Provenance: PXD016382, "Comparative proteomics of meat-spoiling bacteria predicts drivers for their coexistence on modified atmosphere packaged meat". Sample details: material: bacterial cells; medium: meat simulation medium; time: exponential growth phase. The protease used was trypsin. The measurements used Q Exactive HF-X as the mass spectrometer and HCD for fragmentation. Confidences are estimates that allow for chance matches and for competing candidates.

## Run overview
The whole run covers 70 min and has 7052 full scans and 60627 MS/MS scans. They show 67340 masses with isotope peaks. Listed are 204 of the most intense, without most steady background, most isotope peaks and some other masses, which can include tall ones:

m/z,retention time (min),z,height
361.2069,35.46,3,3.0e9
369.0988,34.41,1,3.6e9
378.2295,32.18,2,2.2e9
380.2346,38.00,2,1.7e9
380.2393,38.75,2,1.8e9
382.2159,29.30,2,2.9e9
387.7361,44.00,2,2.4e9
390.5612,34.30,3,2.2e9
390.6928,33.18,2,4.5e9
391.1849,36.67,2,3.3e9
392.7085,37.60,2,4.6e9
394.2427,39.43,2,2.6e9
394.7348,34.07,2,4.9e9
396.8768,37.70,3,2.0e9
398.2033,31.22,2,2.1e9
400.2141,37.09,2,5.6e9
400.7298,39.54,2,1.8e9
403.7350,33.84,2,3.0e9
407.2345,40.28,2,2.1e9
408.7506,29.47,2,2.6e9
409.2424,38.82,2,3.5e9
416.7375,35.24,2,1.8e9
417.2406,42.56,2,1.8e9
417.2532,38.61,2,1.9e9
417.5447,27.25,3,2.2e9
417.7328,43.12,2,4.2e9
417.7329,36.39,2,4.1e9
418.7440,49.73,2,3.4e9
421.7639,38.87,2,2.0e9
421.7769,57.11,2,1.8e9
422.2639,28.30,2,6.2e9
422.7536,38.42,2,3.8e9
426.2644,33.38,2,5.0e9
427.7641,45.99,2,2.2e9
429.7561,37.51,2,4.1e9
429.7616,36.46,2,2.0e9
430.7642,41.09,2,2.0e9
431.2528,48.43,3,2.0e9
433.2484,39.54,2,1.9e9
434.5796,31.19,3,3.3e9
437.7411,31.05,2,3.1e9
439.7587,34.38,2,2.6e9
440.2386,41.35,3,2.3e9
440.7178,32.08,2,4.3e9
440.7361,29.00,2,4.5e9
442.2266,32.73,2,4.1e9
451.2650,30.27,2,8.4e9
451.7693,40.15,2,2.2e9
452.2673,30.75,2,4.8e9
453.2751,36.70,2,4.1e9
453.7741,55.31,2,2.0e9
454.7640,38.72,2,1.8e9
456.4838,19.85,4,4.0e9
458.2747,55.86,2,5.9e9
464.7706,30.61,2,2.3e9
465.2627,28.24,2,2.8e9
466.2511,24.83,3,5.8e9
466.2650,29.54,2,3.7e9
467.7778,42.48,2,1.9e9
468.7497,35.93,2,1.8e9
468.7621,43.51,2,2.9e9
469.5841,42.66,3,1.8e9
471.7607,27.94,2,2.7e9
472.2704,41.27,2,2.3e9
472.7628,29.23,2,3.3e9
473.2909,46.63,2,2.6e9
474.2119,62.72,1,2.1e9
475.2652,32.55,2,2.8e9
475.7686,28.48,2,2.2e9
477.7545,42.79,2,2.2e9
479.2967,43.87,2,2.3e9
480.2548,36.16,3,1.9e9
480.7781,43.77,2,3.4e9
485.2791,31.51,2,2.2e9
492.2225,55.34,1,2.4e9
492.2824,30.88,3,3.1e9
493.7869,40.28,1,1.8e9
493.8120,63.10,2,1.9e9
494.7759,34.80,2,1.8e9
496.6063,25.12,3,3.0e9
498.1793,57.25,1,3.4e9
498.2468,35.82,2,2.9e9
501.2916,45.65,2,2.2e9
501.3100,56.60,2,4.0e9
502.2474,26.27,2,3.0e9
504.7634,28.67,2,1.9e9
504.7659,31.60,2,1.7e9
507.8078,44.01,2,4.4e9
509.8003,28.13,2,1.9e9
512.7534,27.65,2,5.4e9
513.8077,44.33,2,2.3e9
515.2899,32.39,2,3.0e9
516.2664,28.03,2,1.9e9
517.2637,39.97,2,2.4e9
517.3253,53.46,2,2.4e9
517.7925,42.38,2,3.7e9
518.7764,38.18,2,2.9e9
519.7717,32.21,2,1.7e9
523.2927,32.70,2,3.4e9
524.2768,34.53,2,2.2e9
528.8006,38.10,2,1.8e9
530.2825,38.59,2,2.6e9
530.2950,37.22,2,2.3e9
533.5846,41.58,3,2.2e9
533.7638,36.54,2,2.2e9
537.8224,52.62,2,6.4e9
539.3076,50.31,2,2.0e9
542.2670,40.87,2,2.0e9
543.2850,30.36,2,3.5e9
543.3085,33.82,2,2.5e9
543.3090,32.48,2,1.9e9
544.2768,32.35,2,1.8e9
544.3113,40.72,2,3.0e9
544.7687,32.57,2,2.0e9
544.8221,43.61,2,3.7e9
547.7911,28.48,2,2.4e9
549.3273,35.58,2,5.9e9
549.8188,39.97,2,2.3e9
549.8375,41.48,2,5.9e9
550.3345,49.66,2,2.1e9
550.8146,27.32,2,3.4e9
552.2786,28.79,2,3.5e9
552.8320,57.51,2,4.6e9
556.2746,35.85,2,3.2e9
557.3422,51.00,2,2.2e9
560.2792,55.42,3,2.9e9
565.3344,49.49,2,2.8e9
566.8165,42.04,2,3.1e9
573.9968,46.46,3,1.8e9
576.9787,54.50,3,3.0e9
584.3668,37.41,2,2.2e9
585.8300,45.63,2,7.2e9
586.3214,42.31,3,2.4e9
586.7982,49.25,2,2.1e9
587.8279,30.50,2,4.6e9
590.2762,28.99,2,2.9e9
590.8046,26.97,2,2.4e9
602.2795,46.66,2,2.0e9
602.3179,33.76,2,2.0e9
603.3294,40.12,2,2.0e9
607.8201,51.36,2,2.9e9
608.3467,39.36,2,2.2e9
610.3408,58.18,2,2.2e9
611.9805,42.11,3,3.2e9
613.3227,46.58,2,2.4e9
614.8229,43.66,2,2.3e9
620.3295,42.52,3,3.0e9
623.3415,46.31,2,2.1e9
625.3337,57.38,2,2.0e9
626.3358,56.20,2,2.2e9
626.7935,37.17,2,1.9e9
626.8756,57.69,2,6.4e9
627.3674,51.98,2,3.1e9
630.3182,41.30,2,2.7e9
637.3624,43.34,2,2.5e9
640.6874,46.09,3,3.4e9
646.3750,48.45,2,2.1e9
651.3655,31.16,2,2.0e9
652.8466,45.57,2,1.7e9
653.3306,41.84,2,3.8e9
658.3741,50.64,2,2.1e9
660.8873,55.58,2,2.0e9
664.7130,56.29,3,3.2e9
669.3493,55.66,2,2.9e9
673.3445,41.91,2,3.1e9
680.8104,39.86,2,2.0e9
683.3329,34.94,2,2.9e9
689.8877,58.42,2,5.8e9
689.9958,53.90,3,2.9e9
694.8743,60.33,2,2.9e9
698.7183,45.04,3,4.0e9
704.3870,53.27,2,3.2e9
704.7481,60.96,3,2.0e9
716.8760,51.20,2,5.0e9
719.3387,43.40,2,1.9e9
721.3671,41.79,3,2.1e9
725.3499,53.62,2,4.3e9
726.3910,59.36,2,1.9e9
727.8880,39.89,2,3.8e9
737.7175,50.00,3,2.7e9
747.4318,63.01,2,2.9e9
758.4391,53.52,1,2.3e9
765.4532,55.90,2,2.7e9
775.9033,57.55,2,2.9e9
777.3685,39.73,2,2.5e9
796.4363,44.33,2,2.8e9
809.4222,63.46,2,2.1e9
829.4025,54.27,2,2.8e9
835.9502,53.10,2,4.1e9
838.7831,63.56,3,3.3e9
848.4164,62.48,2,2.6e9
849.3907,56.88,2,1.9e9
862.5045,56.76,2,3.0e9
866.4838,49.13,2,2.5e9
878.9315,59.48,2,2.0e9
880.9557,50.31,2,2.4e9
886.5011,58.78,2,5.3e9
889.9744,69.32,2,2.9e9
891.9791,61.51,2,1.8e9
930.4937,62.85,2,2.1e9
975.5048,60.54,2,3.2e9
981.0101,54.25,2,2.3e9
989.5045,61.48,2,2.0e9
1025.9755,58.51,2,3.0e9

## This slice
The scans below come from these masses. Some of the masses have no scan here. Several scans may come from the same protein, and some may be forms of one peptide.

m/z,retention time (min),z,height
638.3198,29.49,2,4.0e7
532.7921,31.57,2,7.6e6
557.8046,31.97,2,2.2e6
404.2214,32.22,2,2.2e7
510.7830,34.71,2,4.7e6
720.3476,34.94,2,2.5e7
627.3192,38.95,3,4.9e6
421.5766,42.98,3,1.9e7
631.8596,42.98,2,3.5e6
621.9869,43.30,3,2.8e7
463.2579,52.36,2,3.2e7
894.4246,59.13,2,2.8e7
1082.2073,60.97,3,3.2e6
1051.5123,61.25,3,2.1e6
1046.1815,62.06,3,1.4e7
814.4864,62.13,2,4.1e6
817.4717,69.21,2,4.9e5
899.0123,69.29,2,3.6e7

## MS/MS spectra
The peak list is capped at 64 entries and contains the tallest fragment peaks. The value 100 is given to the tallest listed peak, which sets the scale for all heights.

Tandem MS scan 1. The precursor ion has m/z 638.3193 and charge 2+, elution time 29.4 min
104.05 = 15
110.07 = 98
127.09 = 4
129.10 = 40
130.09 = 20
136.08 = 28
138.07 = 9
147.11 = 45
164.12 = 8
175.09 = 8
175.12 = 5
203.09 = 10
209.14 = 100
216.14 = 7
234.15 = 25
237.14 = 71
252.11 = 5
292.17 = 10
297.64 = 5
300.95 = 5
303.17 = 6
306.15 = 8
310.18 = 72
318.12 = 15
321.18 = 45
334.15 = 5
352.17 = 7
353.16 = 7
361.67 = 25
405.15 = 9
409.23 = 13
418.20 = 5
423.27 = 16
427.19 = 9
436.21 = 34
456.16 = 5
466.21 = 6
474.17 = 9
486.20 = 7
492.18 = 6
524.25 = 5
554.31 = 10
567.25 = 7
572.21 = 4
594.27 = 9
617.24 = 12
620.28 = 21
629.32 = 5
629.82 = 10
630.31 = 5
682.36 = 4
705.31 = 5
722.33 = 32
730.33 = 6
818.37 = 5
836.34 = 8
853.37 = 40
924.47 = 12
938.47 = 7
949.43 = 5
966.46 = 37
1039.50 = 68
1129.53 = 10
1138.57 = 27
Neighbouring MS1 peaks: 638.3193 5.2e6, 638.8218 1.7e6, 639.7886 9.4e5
Best hit: HVDNQQMIYK
Reliability: 0.99
Other contenders: none close
Marked peaks:
209.14,a2
110.07,imm. H
310.18,y2
237.14,b2
1039.50,y8
147.11,y1
129.10,y1-H2O
853.37,b7
966.46,b8
722.33,b6
136.08,imm. Y
1138.57,y9
361.67,b6(2+)
130.09,y1-NH3
423.27,y3
104.05,imm. M
924.47,y7
1129.53,b9
292.17,y2-H2O
554.31,y4
594.27,b5
427.19,b7(2+)
836.34,b7-NH3
938.47,a8
352.17,b3
486.20,int(DNQQ)
353.16,b6-NH3(2+)
466.21,b4
949.43,b8-NH3
334.15,b3-H2O
297.64,b5(2+)
629.32,precursor-H2O(2+)
705.31,b6-NH3
682.36,y5

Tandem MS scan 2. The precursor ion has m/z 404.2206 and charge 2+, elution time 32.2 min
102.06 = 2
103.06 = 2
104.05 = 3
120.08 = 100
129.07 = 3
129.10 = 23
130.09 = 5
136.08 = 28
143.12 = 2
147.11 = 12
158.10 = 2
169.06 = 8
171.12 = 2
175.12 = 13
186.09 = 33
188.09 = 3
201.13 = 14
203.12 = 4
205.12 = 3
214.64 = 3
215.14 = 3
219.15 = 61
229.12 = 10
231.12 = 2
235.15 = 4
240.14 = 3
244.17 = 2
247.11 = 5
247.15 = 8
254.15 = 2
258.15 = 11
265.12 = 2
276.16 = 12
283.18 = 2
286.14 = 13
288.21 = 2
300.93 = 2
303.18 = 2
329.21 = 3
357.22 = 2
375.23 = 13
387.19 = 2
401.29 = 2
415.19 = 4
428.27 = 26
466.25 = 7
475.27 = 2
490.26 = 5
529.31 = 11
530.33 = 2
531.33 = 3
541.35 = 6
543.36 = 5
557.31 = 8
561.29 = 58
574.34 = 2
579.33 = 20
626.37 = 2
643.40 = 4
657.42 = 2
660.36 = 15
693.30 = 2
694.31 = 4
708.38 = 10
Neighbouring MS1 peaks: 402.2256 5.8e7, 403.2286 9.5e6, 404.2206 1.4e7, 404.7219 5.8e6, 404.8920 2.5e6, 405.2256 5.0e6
Best hit: FVADVEK
Reliability: 0.99
Other contenders: none close
Marked peaks:
120.08,imm. F
219.15,a2
561.29,y5
129.10,y1-H2O
660.36,y6
201.13,int(VE-CO)
375.23,y3
286.14,int(VAD)
147.11,y1
276.16,y2
258.15,y2-H2O
229.12,int(VE)
247.15,b2
490.26,y4
130.09,y1-NH3
415.19,int(ADVE)
102.06,imm. E
143.12,int(VA-CO)
171.12,int(VA)
357.22,y3-H2O

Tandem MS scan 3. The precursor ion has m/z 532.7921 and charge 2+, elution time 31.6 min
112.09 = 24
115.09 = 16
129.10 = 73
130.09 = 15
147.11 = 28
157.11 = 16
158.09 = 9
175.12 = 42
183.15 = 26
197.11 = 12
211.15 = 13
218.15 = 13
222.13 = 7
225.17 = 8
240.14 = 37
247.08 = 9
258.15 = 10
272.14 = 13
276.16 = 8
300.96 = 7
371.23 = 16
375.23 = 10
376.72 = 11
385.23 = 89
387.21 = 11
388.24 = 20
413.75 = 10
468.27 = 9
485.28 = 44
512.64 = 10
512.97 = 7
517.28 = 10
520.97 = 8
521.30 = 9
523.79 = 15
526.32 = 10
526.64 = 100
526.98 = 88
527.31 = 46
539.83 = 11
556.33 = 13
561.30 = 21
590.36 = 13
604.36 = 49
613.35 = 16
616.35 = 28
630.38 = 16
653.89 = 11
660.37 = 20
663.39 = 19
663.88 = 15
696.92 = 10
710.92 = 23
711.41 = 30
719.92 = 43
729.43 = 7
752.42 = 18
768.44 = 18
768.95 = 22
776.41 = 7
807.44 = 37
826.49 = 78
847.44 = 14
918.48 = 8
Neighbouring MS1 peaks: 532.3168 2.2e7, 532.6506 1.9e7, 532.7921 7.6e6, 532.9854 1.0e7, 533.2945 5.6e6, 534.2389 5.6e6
Relative to scan 2, the neutral mass is about 257.14 Da heavier. Shared peaks include scan 2's y1, y2, y3, y5 and y6.
Best hit: EKFVADVEK
Reliability: 0.99
Other contenders: none close
Marked peaks:
129.10,y1-H2O
807.44,y7
240.14,b2-H2O
147.11,y1
561.30,y5
660.37,y6
130.09,y1-NH3
523.79,precursor-H2O(2+)
387.21,b3-H2O
375.23,y3
258.15,b2
468.27,y8(2+)
276.16,y2
Further peaks fit a co-eluting peptide: RLASGAGRPIVEVNR, 3+, precursor 532.32. Ions: y1 175.12, y3 388.24, y4 517.28, b6 556.33, b7 613.35, y5 616.35, y6 729.43, y7 826.49

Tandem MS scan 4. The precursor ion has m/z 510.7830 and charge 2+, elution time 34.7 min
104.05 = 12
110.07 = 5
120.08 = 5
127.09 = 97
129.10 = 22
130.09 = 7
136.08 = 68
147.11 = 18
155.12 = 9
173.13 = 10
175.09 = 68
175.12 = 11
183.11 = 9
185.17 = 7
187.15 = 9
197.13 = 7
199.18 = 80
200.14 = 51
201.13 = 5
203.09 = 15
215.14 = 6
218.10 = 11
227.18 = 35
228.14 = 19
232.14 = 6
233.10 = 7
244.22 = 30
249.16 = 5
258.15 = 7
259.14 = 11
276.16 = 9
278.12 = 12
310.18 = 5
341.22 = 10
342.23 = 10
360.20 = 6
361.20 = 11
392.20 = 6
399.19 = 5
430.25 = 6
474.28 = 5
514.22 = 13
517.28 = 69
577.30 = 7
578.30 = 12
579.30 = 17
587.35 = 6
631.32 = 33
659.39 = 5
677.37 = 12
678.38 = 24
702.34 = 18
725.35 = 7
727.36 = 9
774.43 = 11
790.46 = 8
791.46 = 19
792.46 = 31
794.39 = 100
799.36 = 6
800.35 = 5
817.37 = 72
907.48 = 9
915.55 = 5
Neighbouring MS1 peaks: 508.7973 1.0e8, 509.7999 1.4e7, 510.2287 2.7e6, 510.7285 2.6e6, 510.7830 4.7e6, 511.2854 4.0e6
Best hit: IIYNPTSGR
Reliability: 0.99
Other contenders: none close
Marked peaks:
794.39,y7
199.18,a2
517.28,y5
136.08,imm. Y
227.18,b2
631.32,y6
259.14,y5(2+)
175.12,y1
907.48,y8
232.14,y2

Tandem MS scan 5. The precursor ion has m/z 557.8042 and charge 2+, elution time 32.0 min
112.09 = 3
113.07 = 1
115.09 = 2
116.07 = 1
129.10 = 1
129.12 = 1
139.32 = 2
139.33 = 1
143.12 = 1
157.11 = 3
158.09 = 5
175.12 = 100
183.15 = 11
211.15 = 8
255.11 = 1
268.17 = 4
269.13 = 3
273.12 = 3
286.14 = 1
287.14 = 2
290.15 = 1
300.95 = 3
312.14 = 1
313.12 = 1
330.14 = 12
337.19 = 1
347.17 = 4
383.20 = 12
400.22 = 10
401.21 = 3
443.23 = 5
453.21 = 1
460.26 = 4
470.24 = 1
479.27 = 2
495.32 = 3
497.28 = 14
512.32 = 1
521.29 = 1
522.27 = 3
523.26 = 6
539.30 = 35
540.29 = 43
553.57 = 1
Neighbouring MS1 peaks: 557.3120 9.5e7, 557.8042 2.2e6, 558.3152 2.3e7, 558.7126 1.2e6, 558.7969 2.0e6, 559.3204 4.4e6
Best hit: unassigned

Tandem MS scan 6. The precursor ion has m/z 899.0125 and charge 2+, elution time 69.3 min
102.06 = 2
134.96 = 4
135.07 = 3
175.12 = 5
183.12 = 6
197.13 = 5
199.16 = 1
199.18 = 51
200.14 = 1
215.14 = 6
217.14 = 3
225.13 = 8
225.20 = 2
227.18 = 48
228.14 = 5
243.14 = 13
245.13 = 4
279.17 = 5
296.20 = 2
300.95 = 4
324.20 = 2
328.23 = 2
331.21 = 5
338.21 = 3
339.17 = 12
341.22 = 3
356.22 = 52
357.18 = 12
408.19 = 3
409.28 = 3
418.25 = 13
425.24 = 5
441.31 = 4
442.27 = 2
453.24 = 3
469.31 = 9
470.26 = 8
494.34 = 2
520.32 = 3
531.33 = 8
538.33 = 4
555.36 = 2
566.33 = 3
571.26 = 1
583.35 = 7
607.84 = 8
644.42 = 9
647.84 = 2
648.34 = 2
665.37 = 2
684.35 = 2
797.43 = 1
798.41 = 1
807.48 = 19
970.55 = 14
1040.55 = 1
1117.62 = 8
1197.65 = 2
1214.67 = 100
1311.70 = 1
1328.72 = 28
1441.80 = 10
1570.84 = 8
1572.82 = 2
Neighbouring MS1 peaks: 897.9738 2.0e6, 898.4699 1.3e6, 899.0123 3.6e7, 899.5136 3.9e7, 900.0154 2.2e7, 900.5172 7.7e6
Best hit: LIELNPFYYLISGVR
Reliability: 0.99
Other contenders: none close
Marked peaks:
1214.67,y10
356.22,b3
199.18,a2
227.18,b2
1328.72,y11
807.48,y7
970.55,y8
243.14,int(IE)
418.25,y4
357.18,int(ELN)
339.17,int(ELN-H2O)
1441.80,y12
469.31,b4
644.42,y6
1117.62,y9
531.33,y5
607.84,y10(2+)
1570.84,y13
225.13,int(IE-H2O)
583.35,b5
215.14,int(IE-CO)
228.14,int(LN)
175.12,y1
331.21,y3
441.31,a4
245.13,int(PF)
217.14,int(PF-CO)
566.33,b5-NH3
338.21,b3-H2O
684.35,int(PFYYL)
328.23,a3
555.36,a5
102.06,imm. E
1197.65,y10-NH3
797.43,int(PFYYLI)
1311.70,y11-NH3
571.26,int(PFYY)
200.14,int(LN-CO)

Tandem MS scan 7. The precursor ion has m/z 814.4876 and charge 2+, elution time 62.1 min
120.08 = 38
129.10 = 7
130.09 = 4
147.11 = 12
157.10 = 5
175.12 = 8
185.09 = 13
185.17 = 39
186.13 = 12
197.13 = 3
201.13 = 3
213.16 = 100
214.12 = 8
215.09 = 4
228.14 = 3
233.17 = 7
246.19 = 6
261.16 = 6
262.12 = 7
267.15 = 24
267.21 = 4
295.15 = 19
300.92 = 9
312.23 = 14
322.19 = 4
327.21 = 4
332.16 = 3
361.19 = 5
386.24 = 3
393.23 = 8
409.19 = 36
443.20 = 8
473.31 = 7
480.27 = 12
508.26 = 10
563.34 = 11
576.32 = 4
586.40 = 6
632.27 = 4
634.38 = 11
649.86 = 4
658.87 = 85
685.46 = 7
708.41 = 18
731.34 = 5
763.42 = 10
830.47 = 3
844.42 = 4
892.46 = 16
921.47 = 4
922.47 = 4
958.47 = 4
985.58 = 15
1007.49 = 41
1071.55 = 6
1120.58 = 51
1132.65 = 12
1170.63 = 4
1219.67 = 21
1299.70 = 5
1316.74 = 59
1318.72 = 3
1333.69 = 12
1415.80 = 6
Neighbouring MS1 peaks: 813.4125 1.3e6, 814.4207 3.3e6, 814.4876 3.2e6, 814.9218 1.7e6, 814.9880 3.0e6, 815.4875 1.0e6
Best hit: IVVPSFGNEVINLVK
Reliability: 0.99
Other contenders: none close
Marked peaks:
213.16,b2
658.87,y12(2+)
1316.74,y12
185.17,a2
120.08,imm. F
708.41,y13(2+)
985.58,y9
312.23,b3
185.09,int(PS)
147.11,y1
1132.65,y10
685.46,y6
473.31,y4
129.10,y1-H2O
246.19,y2
586.40,y5
1415.80,y13
157.10,int(PS-CO)
327.21,int(VIN)
649.86,y12-H2O(2+)
632.27,int(PSFGNE)
130.09,y1-NH3
197.13,int(VP)
332.16,int(PSF)
228.14,int(IN)
Further peaks fit a co-eluting peptide: FFNVLDEEAGLAFR, 2+, precursor 814.42. Ions: y1 175.12, b2 295.15, y2 322.19, y3 393.23, b3 409.19, b4 508.26, y5 563.34, y6 634.38, y7 763.42, y8 892.46, y9 1007.49, y10 1120.58, y12 1333.69

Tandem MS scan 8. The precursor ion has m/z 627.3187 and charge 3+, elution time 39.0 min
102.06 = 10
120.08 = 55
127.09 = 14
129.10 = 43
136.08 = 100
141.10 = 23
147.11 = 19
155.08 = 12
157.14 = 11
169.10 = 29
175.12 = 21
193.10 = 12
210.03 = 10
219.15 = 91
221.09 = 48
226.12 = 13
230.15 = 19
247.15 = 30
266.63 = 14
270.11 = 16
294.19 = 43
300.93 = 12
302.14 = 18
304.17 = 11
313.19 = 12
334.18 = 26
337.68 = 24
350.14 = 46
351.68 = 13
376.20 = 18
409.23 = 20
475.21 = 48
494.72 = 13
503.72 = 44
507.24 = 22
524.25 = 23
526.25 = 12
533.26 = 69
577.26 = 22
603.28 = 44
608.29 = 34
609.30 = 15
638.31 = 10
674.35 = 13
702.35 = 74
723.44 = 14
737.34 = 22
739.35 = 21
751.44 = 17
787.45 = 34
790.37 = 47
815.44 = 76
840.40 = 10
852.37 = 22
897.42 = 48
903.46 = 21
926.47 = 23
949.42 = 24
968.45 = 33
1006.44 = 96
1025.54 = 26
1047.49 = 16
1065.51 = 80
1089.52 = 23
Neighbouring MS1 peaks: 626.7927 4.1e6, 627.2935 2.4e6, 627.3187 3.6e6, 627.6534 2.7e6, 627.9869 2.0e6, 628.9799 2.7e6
Best hit: RPMM(ox)AVIPAGTTNDYAR
Reliability: 0.60
Other contenders: RPM(ox)MAVIPAGTTNDYAR (prob. 0.40)
The doubt is over which residue is modified.
Marked peaks under the best match:
136.08,imm. Y
1065.51,y10
815.44,b7
702.35,b6
533.26,y10(2+)
897.42,y8
603.28,b5
787.45,a7
968.45,y9
524.25,y4
175.12,y1
739.35,y6
409.23,y3
302.14,b5(2+)
751.44,b7-CH4SO
1047.49,y10-H2O
266.63,b4(2+)
226.12,int(PAG)
351.68,b6(2+)
840.40,y7
Further peaks fit a co-eluting peptide: YGEIYTTYDK, 2+, precursor 626.80. Ions: y1 147.11, b2 221.09, b3 350.14, y4 526.25, y6 790.37, y7 903.46, y9 1089.52

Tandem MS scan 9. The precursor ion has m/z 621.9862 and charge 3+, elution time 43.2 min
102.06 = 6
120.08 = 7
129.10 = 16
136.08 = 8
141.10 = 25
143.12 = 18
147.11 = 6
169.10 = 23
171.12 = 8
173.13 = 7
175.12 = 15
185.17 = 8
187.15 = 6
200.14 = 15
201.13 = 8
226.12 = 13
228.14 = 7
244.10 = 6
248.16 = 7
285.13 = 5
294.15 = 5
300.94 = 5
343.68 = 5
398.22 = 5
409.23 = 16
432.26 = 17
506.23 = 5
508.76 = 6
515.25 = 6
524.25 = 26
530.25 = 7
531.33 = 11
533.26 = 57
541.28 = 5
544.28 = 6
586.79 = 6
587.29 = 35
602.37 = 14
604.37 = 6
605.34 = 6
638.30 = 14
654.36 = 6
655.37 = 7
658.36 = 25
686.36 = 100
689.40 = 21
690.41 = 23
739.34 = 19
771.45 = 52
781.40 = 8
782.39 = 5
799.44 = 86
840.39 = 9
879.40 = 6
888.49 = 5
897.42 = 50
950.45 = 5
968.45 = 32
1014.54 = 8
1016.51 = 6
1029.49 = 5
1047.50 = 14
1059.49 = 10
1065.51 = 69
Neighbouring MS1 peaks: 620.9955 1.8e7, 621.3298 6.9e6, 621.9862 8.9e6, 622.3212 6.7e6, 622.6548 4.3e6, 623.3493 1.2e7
Best hit: RPMMAVIPAGTTNDYAR
Reliability: 0.99
Other contenders: none close
Marked peaks:
686.36,b6
799.44,b7
1065.51,y10
533.26,y10(2+)
771.45,a7
897.42,y8
587.29,b5
968.45,y9
524.25,y4
141.10,int(PA-CO)
658.36,a6
169.10,int(PA)
739.34,y6
143.12,int(AV-CO)
409.23,y3
175.12,y1
638.30,y5
1047.50,y10-H2O
226.12,int(PAG)
840.39,y7
171.12,int(AV)
136.08,imm. Y
879.40,y8-H2O
343.68,b6(2+)
294.15,b5(2+)
950.45,y9-H2O

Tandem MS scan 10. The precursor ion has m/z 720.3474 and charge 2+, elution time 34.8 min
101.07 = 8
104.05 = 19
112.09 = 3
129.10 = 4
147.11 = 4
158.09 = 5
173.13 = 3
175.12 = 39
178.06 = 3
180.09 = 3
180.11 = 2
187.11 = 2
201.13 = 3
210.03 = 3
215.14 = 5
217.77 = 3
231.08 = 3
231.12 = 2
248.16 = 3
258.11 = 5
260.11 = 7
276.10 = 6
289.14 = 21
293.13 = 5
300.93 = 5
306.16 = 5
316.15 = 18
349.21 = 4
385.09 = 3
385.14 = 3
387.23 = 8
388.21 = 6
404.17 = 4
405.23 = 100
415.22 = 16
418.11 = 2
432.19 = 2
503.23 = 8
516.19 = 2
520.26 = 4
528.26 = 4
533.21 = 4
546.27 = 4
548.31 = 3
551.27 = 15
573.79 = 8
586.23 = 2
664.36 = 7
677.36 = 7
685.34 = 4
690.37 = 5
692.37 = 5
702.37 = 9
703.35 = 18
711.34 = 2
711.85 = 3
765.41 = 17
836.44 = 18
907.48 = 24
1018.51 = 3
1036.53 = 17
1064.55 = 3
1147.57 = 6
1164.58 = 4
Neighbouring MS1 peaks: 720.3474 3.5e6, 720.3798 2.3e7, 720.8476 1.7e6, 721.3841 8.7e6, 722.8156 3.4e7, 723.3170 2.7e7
Best hit: SGMQEAATISDTTK
Reliability: 0.99
Other contenders: none close
Marked peaks:
907.48,y9
104.05,imm. M
836.44,y8
316.15,int(ISD)
1036.53,y10
765.41,y7
551.27,y5
573.79,y11-H2O(2+)
101.07,imm. Q
664.36,y6
276.10,b3
1147.57,y11-NH3
1164.58,y11
404.17,b4
533.21,b5
129.10,y1-H2O
349.21,y3
147.11,y1
248.16,y2
1018.51,y10-H2O
711.34,precursor-H2O(2+)
586.23,b6-H2O

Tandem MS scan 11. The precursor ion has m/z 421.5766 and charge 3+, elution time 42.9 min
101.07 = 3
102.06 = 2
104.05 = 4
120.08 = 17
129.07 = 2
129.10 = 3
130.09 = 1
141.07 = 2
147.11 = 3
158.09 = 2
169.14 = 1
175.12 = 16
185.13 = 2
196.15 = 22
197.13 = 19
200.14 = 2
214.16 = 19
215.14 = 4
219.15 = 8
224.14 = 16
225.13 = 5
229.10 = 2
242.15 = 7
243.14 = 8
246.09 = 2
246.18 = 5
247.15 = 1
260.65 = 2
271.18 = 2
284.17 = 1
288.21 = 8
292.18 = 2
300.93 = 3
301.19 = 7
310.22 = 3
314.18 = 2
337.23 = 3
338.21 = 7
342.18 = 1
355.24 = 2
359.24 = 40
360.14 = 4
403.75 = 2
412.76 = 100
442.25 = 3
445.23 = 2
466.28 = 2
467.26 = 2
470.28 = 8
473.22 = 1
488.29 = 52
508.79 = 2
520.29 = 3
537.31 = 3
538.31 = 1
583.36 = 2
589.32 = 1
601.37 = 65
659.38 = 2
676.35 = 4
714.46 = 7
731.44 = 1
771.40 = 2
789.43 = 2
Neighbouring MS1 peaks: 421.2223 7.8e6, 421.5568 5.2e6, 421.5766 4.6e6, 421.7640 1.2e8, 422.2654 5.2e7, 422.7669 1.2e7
Relative to scan 2, the neutral mass is about 455.28 Da heavier. Shared peaks include scan 2's b2 and y1. Moved by the same mass: scan 2's y2 to 731.44 (y6 here).
Best hit: FVADVEKLDVK
Reliability: 0.90
Other contenders: none close
Marked peaks:
120.08,imm. F
219.15,a2
246.18,y2
129.10,y1-H2O
147.11,y1
508.79,y9(2+)
102.06,imm. E
247.15,b2
130.09,y1-NH3
731.44,y6

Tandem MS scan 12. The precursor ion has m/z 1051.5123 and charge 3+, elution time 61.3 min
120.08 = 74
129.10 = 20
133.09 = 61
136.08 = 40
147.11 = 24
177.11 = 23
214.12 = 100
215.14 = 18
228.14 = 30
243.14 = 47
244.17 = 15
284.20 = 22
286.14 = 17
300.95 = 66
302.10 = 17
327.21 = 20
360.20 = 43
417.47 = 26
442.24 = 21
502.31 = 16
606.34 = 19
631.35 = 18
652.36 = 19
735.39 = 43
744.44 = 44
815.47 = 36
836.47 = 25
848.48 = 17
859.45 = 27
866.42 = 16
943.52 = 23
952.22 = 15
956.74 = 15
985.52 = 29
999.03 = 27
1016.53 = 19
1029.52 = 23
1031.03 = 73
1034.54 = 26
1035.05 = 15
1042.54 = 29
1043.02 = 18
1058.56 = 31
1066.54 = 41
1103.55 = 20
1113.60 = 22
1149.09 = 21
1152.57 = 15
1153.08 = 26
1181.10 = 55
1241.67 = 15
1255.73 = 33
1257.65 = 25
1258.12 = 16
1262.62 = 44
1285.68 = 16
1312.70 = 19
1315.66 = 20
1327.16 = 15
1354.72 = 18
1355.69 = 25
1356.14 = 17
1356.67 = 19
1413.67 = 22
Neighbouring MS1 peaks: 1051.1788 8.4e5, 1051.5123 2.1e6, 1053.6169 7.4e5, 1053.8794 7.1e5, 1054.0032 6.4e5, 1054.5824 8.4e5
Best hit: VNLDGEYGGDAPM(ox)VFTDLQQHIEFVANR with an M+1 precursor
Reliability: 0.98
Other contenders: none close
Marked peaks:
214.12,b2
120.08,imm. F
1031.03,y17(2+)
1181.10,y21(2+)
1262.62,y22(2+)
360.20,y3
735.39,y6
1066.54,y18(2+)
136.08,imm. Y
985.52,y8
999.03,y17-CH4SO(2+)
859.45,y14(2+)
1153.08,y20(2+) M+1
1113.60,y9
442.24,y4-NH3
1149.09,y21-CH4SO(2+)
327.21,b3
606.34,y5
1354.72,y11
848.48,y7
302.10,int(DGE)
286.14,int(LDG)
1152.57,y20(2+)
1241.67,y10

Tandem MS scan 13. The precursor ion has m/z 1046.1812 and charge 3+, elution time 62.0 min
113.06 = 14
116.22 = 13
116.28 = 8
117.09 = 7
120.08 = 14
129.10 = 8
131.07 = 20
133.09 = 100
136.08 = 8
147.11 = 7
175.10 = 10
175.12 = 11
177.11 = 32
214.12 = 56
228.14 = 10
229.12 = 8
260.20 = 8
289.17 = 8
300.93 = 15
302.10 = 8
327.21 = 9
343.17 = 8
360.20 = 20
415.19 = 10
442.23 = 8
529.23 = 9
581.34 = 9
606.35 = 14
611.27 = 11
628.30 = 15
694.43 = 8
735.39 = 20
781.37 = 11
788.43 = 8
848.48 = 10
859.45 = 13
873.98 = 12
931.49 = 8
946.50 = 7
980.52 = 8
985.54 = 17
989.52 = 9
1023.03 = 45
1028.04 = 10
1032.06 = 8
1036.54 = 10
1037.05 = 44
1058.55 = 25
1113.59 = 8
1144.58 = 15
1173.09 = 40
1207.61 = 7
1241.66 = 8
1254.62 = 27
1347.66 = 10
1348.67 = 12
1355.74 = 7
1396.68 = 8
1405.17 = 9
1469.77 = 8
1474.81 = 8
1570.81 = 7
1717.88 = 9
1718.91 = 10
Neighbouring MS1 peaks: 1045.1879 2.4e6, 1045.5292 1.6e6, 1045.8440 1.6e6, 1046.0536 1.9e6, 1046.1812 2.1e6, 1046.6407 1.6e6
Best hit: VNLDGEYGGDAPMVFTDLQQHIEFVANR with an M+1 precursor
Reliability: 0.99
Other contenders: none close
Marked peaks:
214.12,b2
1023.03,y17(2+)
1173.09,y21(2+)
1254.62,y22(2+)
1058.55,y18(2+)
735.39,y6
360.20,y3
985.54,y8
628.30,b6
1144.58,y20(2+)
120.08,imm. F
606.35,y5
859.45,y14(2+)
175.12,y1
611.27,b6-NH3
848.48,y7
228.14,int(NL)
415.19,int(LDGE)
1347.66,y24(2+)
1405.17,y25(2+)
327.21,b3
1717.88,y14
442.23,b4
229.12,int(LD)
1113.59,y9
302.10,int(DGE)
289.17,y2
136.08,imm. Y
343.17,int(NLD)
1469.77,y12
1241.66,y10
1570.81,y13

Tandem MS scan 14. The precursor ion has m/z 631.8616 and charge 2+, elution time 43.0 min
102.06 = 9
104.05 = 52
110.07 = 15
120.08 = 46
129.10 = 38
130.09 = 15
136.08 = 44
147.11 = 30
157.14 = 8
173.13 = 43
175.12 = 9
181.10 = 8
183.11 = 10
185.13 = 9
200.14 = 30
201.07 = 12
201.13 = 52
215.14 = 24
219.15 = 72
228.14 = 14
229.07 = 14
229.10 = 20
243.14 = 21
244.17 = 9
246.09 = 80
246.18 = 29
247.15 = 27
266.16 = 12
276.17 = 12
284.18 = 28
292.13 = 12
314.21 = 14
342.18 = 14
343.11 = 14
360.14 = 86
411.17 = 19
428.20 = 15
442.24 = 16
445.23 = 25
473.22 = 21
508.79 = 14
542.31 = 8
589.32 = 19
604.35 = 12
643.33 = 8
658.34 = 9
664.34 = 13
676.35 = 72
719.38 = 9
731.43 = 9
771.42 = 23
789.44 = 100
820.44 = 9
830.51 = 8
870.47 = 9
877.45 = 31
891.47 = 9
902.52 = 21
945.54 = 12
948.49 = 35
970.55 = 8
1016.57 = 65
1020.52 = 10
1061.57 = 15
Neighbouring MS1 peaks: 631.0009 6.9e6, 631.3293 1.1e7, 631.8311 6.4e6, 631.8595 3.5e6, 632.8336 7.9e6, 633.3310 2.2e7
Same neutral mass as scan 11, in a different charge state and at about the same time. Shared peaks include that scan's b2, y1, y2, y6 and y9(2+).
Best hit: FVADVEKLDVK
Reliability: 0.99
Other contenders: none close
Marked peaks:
219.15,a2
1016.57,y9
120.08,imm. F
129.10,y1-H2O
147.11,y1
246.18,y2
247.15,b2
771.42,b7-H2O
902.52,b8
130.09,y1-NH3
508.79,y9(2+)
945.54,y8
102.06,imm. E
731.43,y6
830.51,y7
Further peaks fit a co-eluting peptide: SIIASADQSLTR, 2+, precursor 631.35. Ions: b2 201.13, y2 276.17, b3 314.21, y6 719.38, y8 877.45, y9 948.49, y10 1061.57

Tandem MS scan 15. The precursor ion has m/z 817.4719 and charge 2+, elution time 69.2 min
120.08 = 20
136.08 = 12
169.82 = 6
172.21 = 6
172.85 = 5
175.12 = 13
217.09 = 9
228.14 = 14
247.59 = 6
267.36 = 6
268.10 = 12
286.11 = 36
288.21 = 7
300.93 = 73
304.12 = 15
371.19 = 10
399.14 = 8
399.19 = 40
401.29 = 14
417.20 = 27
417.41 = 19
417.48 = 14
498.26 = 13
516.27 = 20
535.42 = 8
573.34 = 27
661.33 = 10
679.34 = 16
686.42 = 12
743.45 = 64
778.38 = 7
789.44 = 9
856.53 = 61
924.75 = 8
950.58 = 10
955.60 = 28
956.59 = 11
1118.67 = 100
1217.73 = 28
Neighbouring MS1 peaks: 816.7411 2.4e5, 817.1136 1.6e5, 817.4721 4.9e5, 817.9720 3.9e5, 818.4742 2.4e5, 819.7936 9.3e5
Best hit: DTSLVYVIGLGDILR
Reliability: 0.99
Other contenders: none close
Marked peaks:
1118.67,y10
743.45,y7
856.53,y8
399.19,b4-H2O
286.11,b3-H2O
955.60,y9
1217.73,y11
573.34,y5
417.20,b4
516.27,b5
679.34,b6
304.12,b3
228.14,int(GLG)
401.29,y3
498.26,b5-H2O
175.12,y1
136.08,imm. Y
686.42,y6
661.33,b6-H2O
217.09,b2
288.21,y2

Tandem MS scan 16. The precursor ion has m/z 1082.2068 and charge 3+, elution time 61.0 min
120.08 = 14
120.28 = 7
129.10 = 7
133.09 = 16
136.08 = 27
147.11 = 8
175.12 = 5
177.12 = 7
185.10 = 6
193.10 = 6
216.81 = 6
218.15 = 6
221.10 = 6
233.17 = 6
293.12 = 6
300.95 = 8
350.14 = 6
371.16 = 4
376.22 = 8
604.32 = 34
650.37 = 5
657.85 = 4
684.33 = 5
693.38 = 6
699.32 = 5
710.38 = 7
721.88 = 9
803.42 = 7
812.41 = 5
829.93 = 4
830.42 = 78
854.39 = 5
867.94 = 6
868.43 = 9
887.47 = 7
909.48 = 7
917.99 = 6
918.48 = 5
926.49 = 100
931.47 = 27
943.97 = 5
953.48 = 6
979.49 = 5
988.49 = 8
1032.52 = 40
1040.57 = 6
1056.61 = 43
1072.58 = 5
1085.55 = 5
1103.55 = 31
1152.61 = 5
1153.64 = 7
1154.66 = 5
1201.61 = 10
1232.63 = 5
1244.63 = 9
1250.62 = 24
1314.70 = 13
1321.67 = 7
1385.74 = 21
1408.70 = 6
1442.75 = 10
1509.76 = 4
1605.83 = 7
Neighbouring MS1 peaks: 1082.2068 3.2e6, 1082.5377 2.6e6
Best hit: EMLAILHTYELAGYETSAFATTPEPMSAAK with an M+1 precursor
Reliability: 0.98
Other contenders: none close
Marked peaks:
830.42,y8
1032.52,y10
604.32,y6
1103.55,y11
136.08,imm. Y
931.47,y9
1250.62,y12
1385.74,b12
120.08,imm. F
1314.70,b11
1442.75,b13
1201.61,b10
721.88,b13(2+)
988.49,b18-H2O(2+)
376.22,y4
147.11,y1
1605.83,b14
803.42,b14(2+)
1321.67,y13
129.10,y1-H2O
909.48,b8
221.10,int(GY)
867.94,b15(2+)
193.10,int(GY-CO)
293.12,int(YE)
218.15,y2
693.38,b12(2+)
1408.70,y14
350.14,int(GYE)
812.41,y8-H2O
1085.55,y11-H2O
1072.58,b9
1232.63,y12-H2O
1509.76,y15
657.85,b11(2+)

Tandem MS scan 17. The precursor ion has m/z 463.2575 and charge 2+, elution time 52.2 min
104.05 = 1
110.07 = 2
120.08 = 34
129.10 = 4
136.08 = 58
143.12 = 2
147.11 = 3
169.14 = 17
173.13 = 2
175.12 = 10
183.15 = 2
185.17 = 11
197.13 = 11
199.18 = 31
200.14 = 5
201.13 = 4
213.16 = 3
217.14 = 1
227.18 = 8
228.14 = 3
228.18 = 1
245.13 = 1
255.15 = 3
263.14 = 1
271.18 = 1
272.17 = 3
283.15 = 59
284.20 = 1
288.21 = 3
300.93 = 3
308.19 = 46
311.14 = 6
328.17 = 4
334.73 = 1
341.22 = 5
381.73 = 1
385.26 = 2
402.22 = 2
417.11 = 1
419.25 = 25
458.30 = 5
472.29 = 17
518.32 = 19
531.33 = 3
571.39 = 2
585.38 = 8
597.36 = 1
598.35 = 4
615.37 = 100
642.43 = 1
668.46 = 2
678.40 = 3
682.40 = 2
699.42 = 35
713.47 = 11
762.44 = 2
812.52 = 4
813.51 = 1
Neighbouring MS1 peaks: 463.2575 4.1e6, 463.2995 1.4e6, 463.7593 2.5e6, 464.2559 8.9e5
Best hit: YFPVMLR
Reliability: 0.99
Other contenders: none close
Marked peaks:
615.37,y5
283.15,a2
136.08,imm. Y
308.19,y5(2+)
120.08,imm. F
419.25,y3
518.32,y4
169.14,int(PV-CO)
197.13,int(PV)
175.12,y1
311.14,b2
598.35,y5-NH3
328.17,int(PVM)
288.21,y2
402.22,y3-NH3
762.44,y6
271.18,y2-NH3
245.13,int(ML)
217.14,int(ML-CO)
381.73,y6(2+)
104.05,imm. M

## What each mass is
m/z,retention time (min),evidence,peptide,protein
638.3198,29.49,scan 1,HVDNQQMIYK,Diacylglycerol kinase family lipid kinase (A0AB35G1J6)
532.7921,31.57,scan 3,EKFVADVEK,Diacylglycerol kinase family lipid kinase (A0AB35G1J6)
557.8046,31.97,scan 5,unassigned,-
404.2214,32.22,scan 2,FVADVEK,Diacylglycerol kinase family lipid kinase (A0AB35G1J6)
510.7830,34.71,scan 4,IIYNPTSGR,Diacylglycerol kinase family lipid kinase (A0AB35G1J6)
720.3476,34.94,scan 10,SGMQEAATISDTTK,Diacylglycerol kinase family lipid kinase (A0AB35G1J6)
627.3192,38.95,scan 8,RPMM(ox)AVIPAGTTNDYAR (site uncertain),Diacylglycerol kinase family lipid kinase (A0AB35G1J6)
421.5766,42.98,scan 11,FVADVEKLDVK,Diacylglycerol kinase family lipid kinase (A0AB35G1J6)
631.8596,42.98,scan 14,FVADVEKLDVK,Diacylglycerol kinase family lipid kinase (A0AB35G1J6)
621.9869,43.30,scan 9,RPMMAVIPAGTTNDYAR,Diacylglycerol kinase family lipid kinase (A0AB35G1J6)
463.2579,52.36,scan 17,YFPVMLR,ABC transporter permease (A0ABS7V380)
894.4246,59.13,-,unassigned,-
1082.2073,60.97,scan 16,EMLAILHTYELAGYETSAFATTPEPMSAAK with an M+1 precursor,Diacylglycerol kinase family lipid kinase (A0AB35G1J6)
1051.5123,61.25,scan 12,VNLDGEYGGDAPM(ox)VFTDLQQHIEFVANR with an M+1 precursor,Diacylglycerol kinase family lipid kinase (A0AB35G1J6)
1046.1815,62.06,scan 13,VNLDGEYGGDAPMVFTDLQQHIEFVANR with an M+1 precursor,Diacylglycerol kinase family lipid kinase (A0AB35G1J6)
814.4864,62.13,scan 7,IVVPSFGNEVINLVK,Amino acid ABC transporter permease (A0AB35FYG3)
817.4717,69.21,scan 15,DTSLVYVIGLGDILR,Amino acid ABC transporter permease (A0AB35FYG3)
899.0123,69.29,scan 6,LIELNPFYYLISGVR,ABC transporter permease (A0ABS7V380)

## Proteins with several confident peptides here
- Scans 1, 2, 3, 4, 8, 9, 10, 11, 12, 13, 14 and 16: 9 peptides of Diacylglycerol kinase family lipid kinase (KII88_09590, A0AB35G1J6). These scans cover residues 5-13, 19-48, 83-99, 249-258 and 275-329 of its 329 residues.
- Scans 6 and 17: 2 peptides of ABC transporter permease (KIJ07_03205, A0ABS7V380). These scans cover residues 14-20 and 212-226 of its 271 residues.
- Scans 7 and 15: 2 peptides of Amino acid ABC transporter permease (KII88_03185, A0AB35FYG3). These scans cover residues 140-169 of its 213 residues.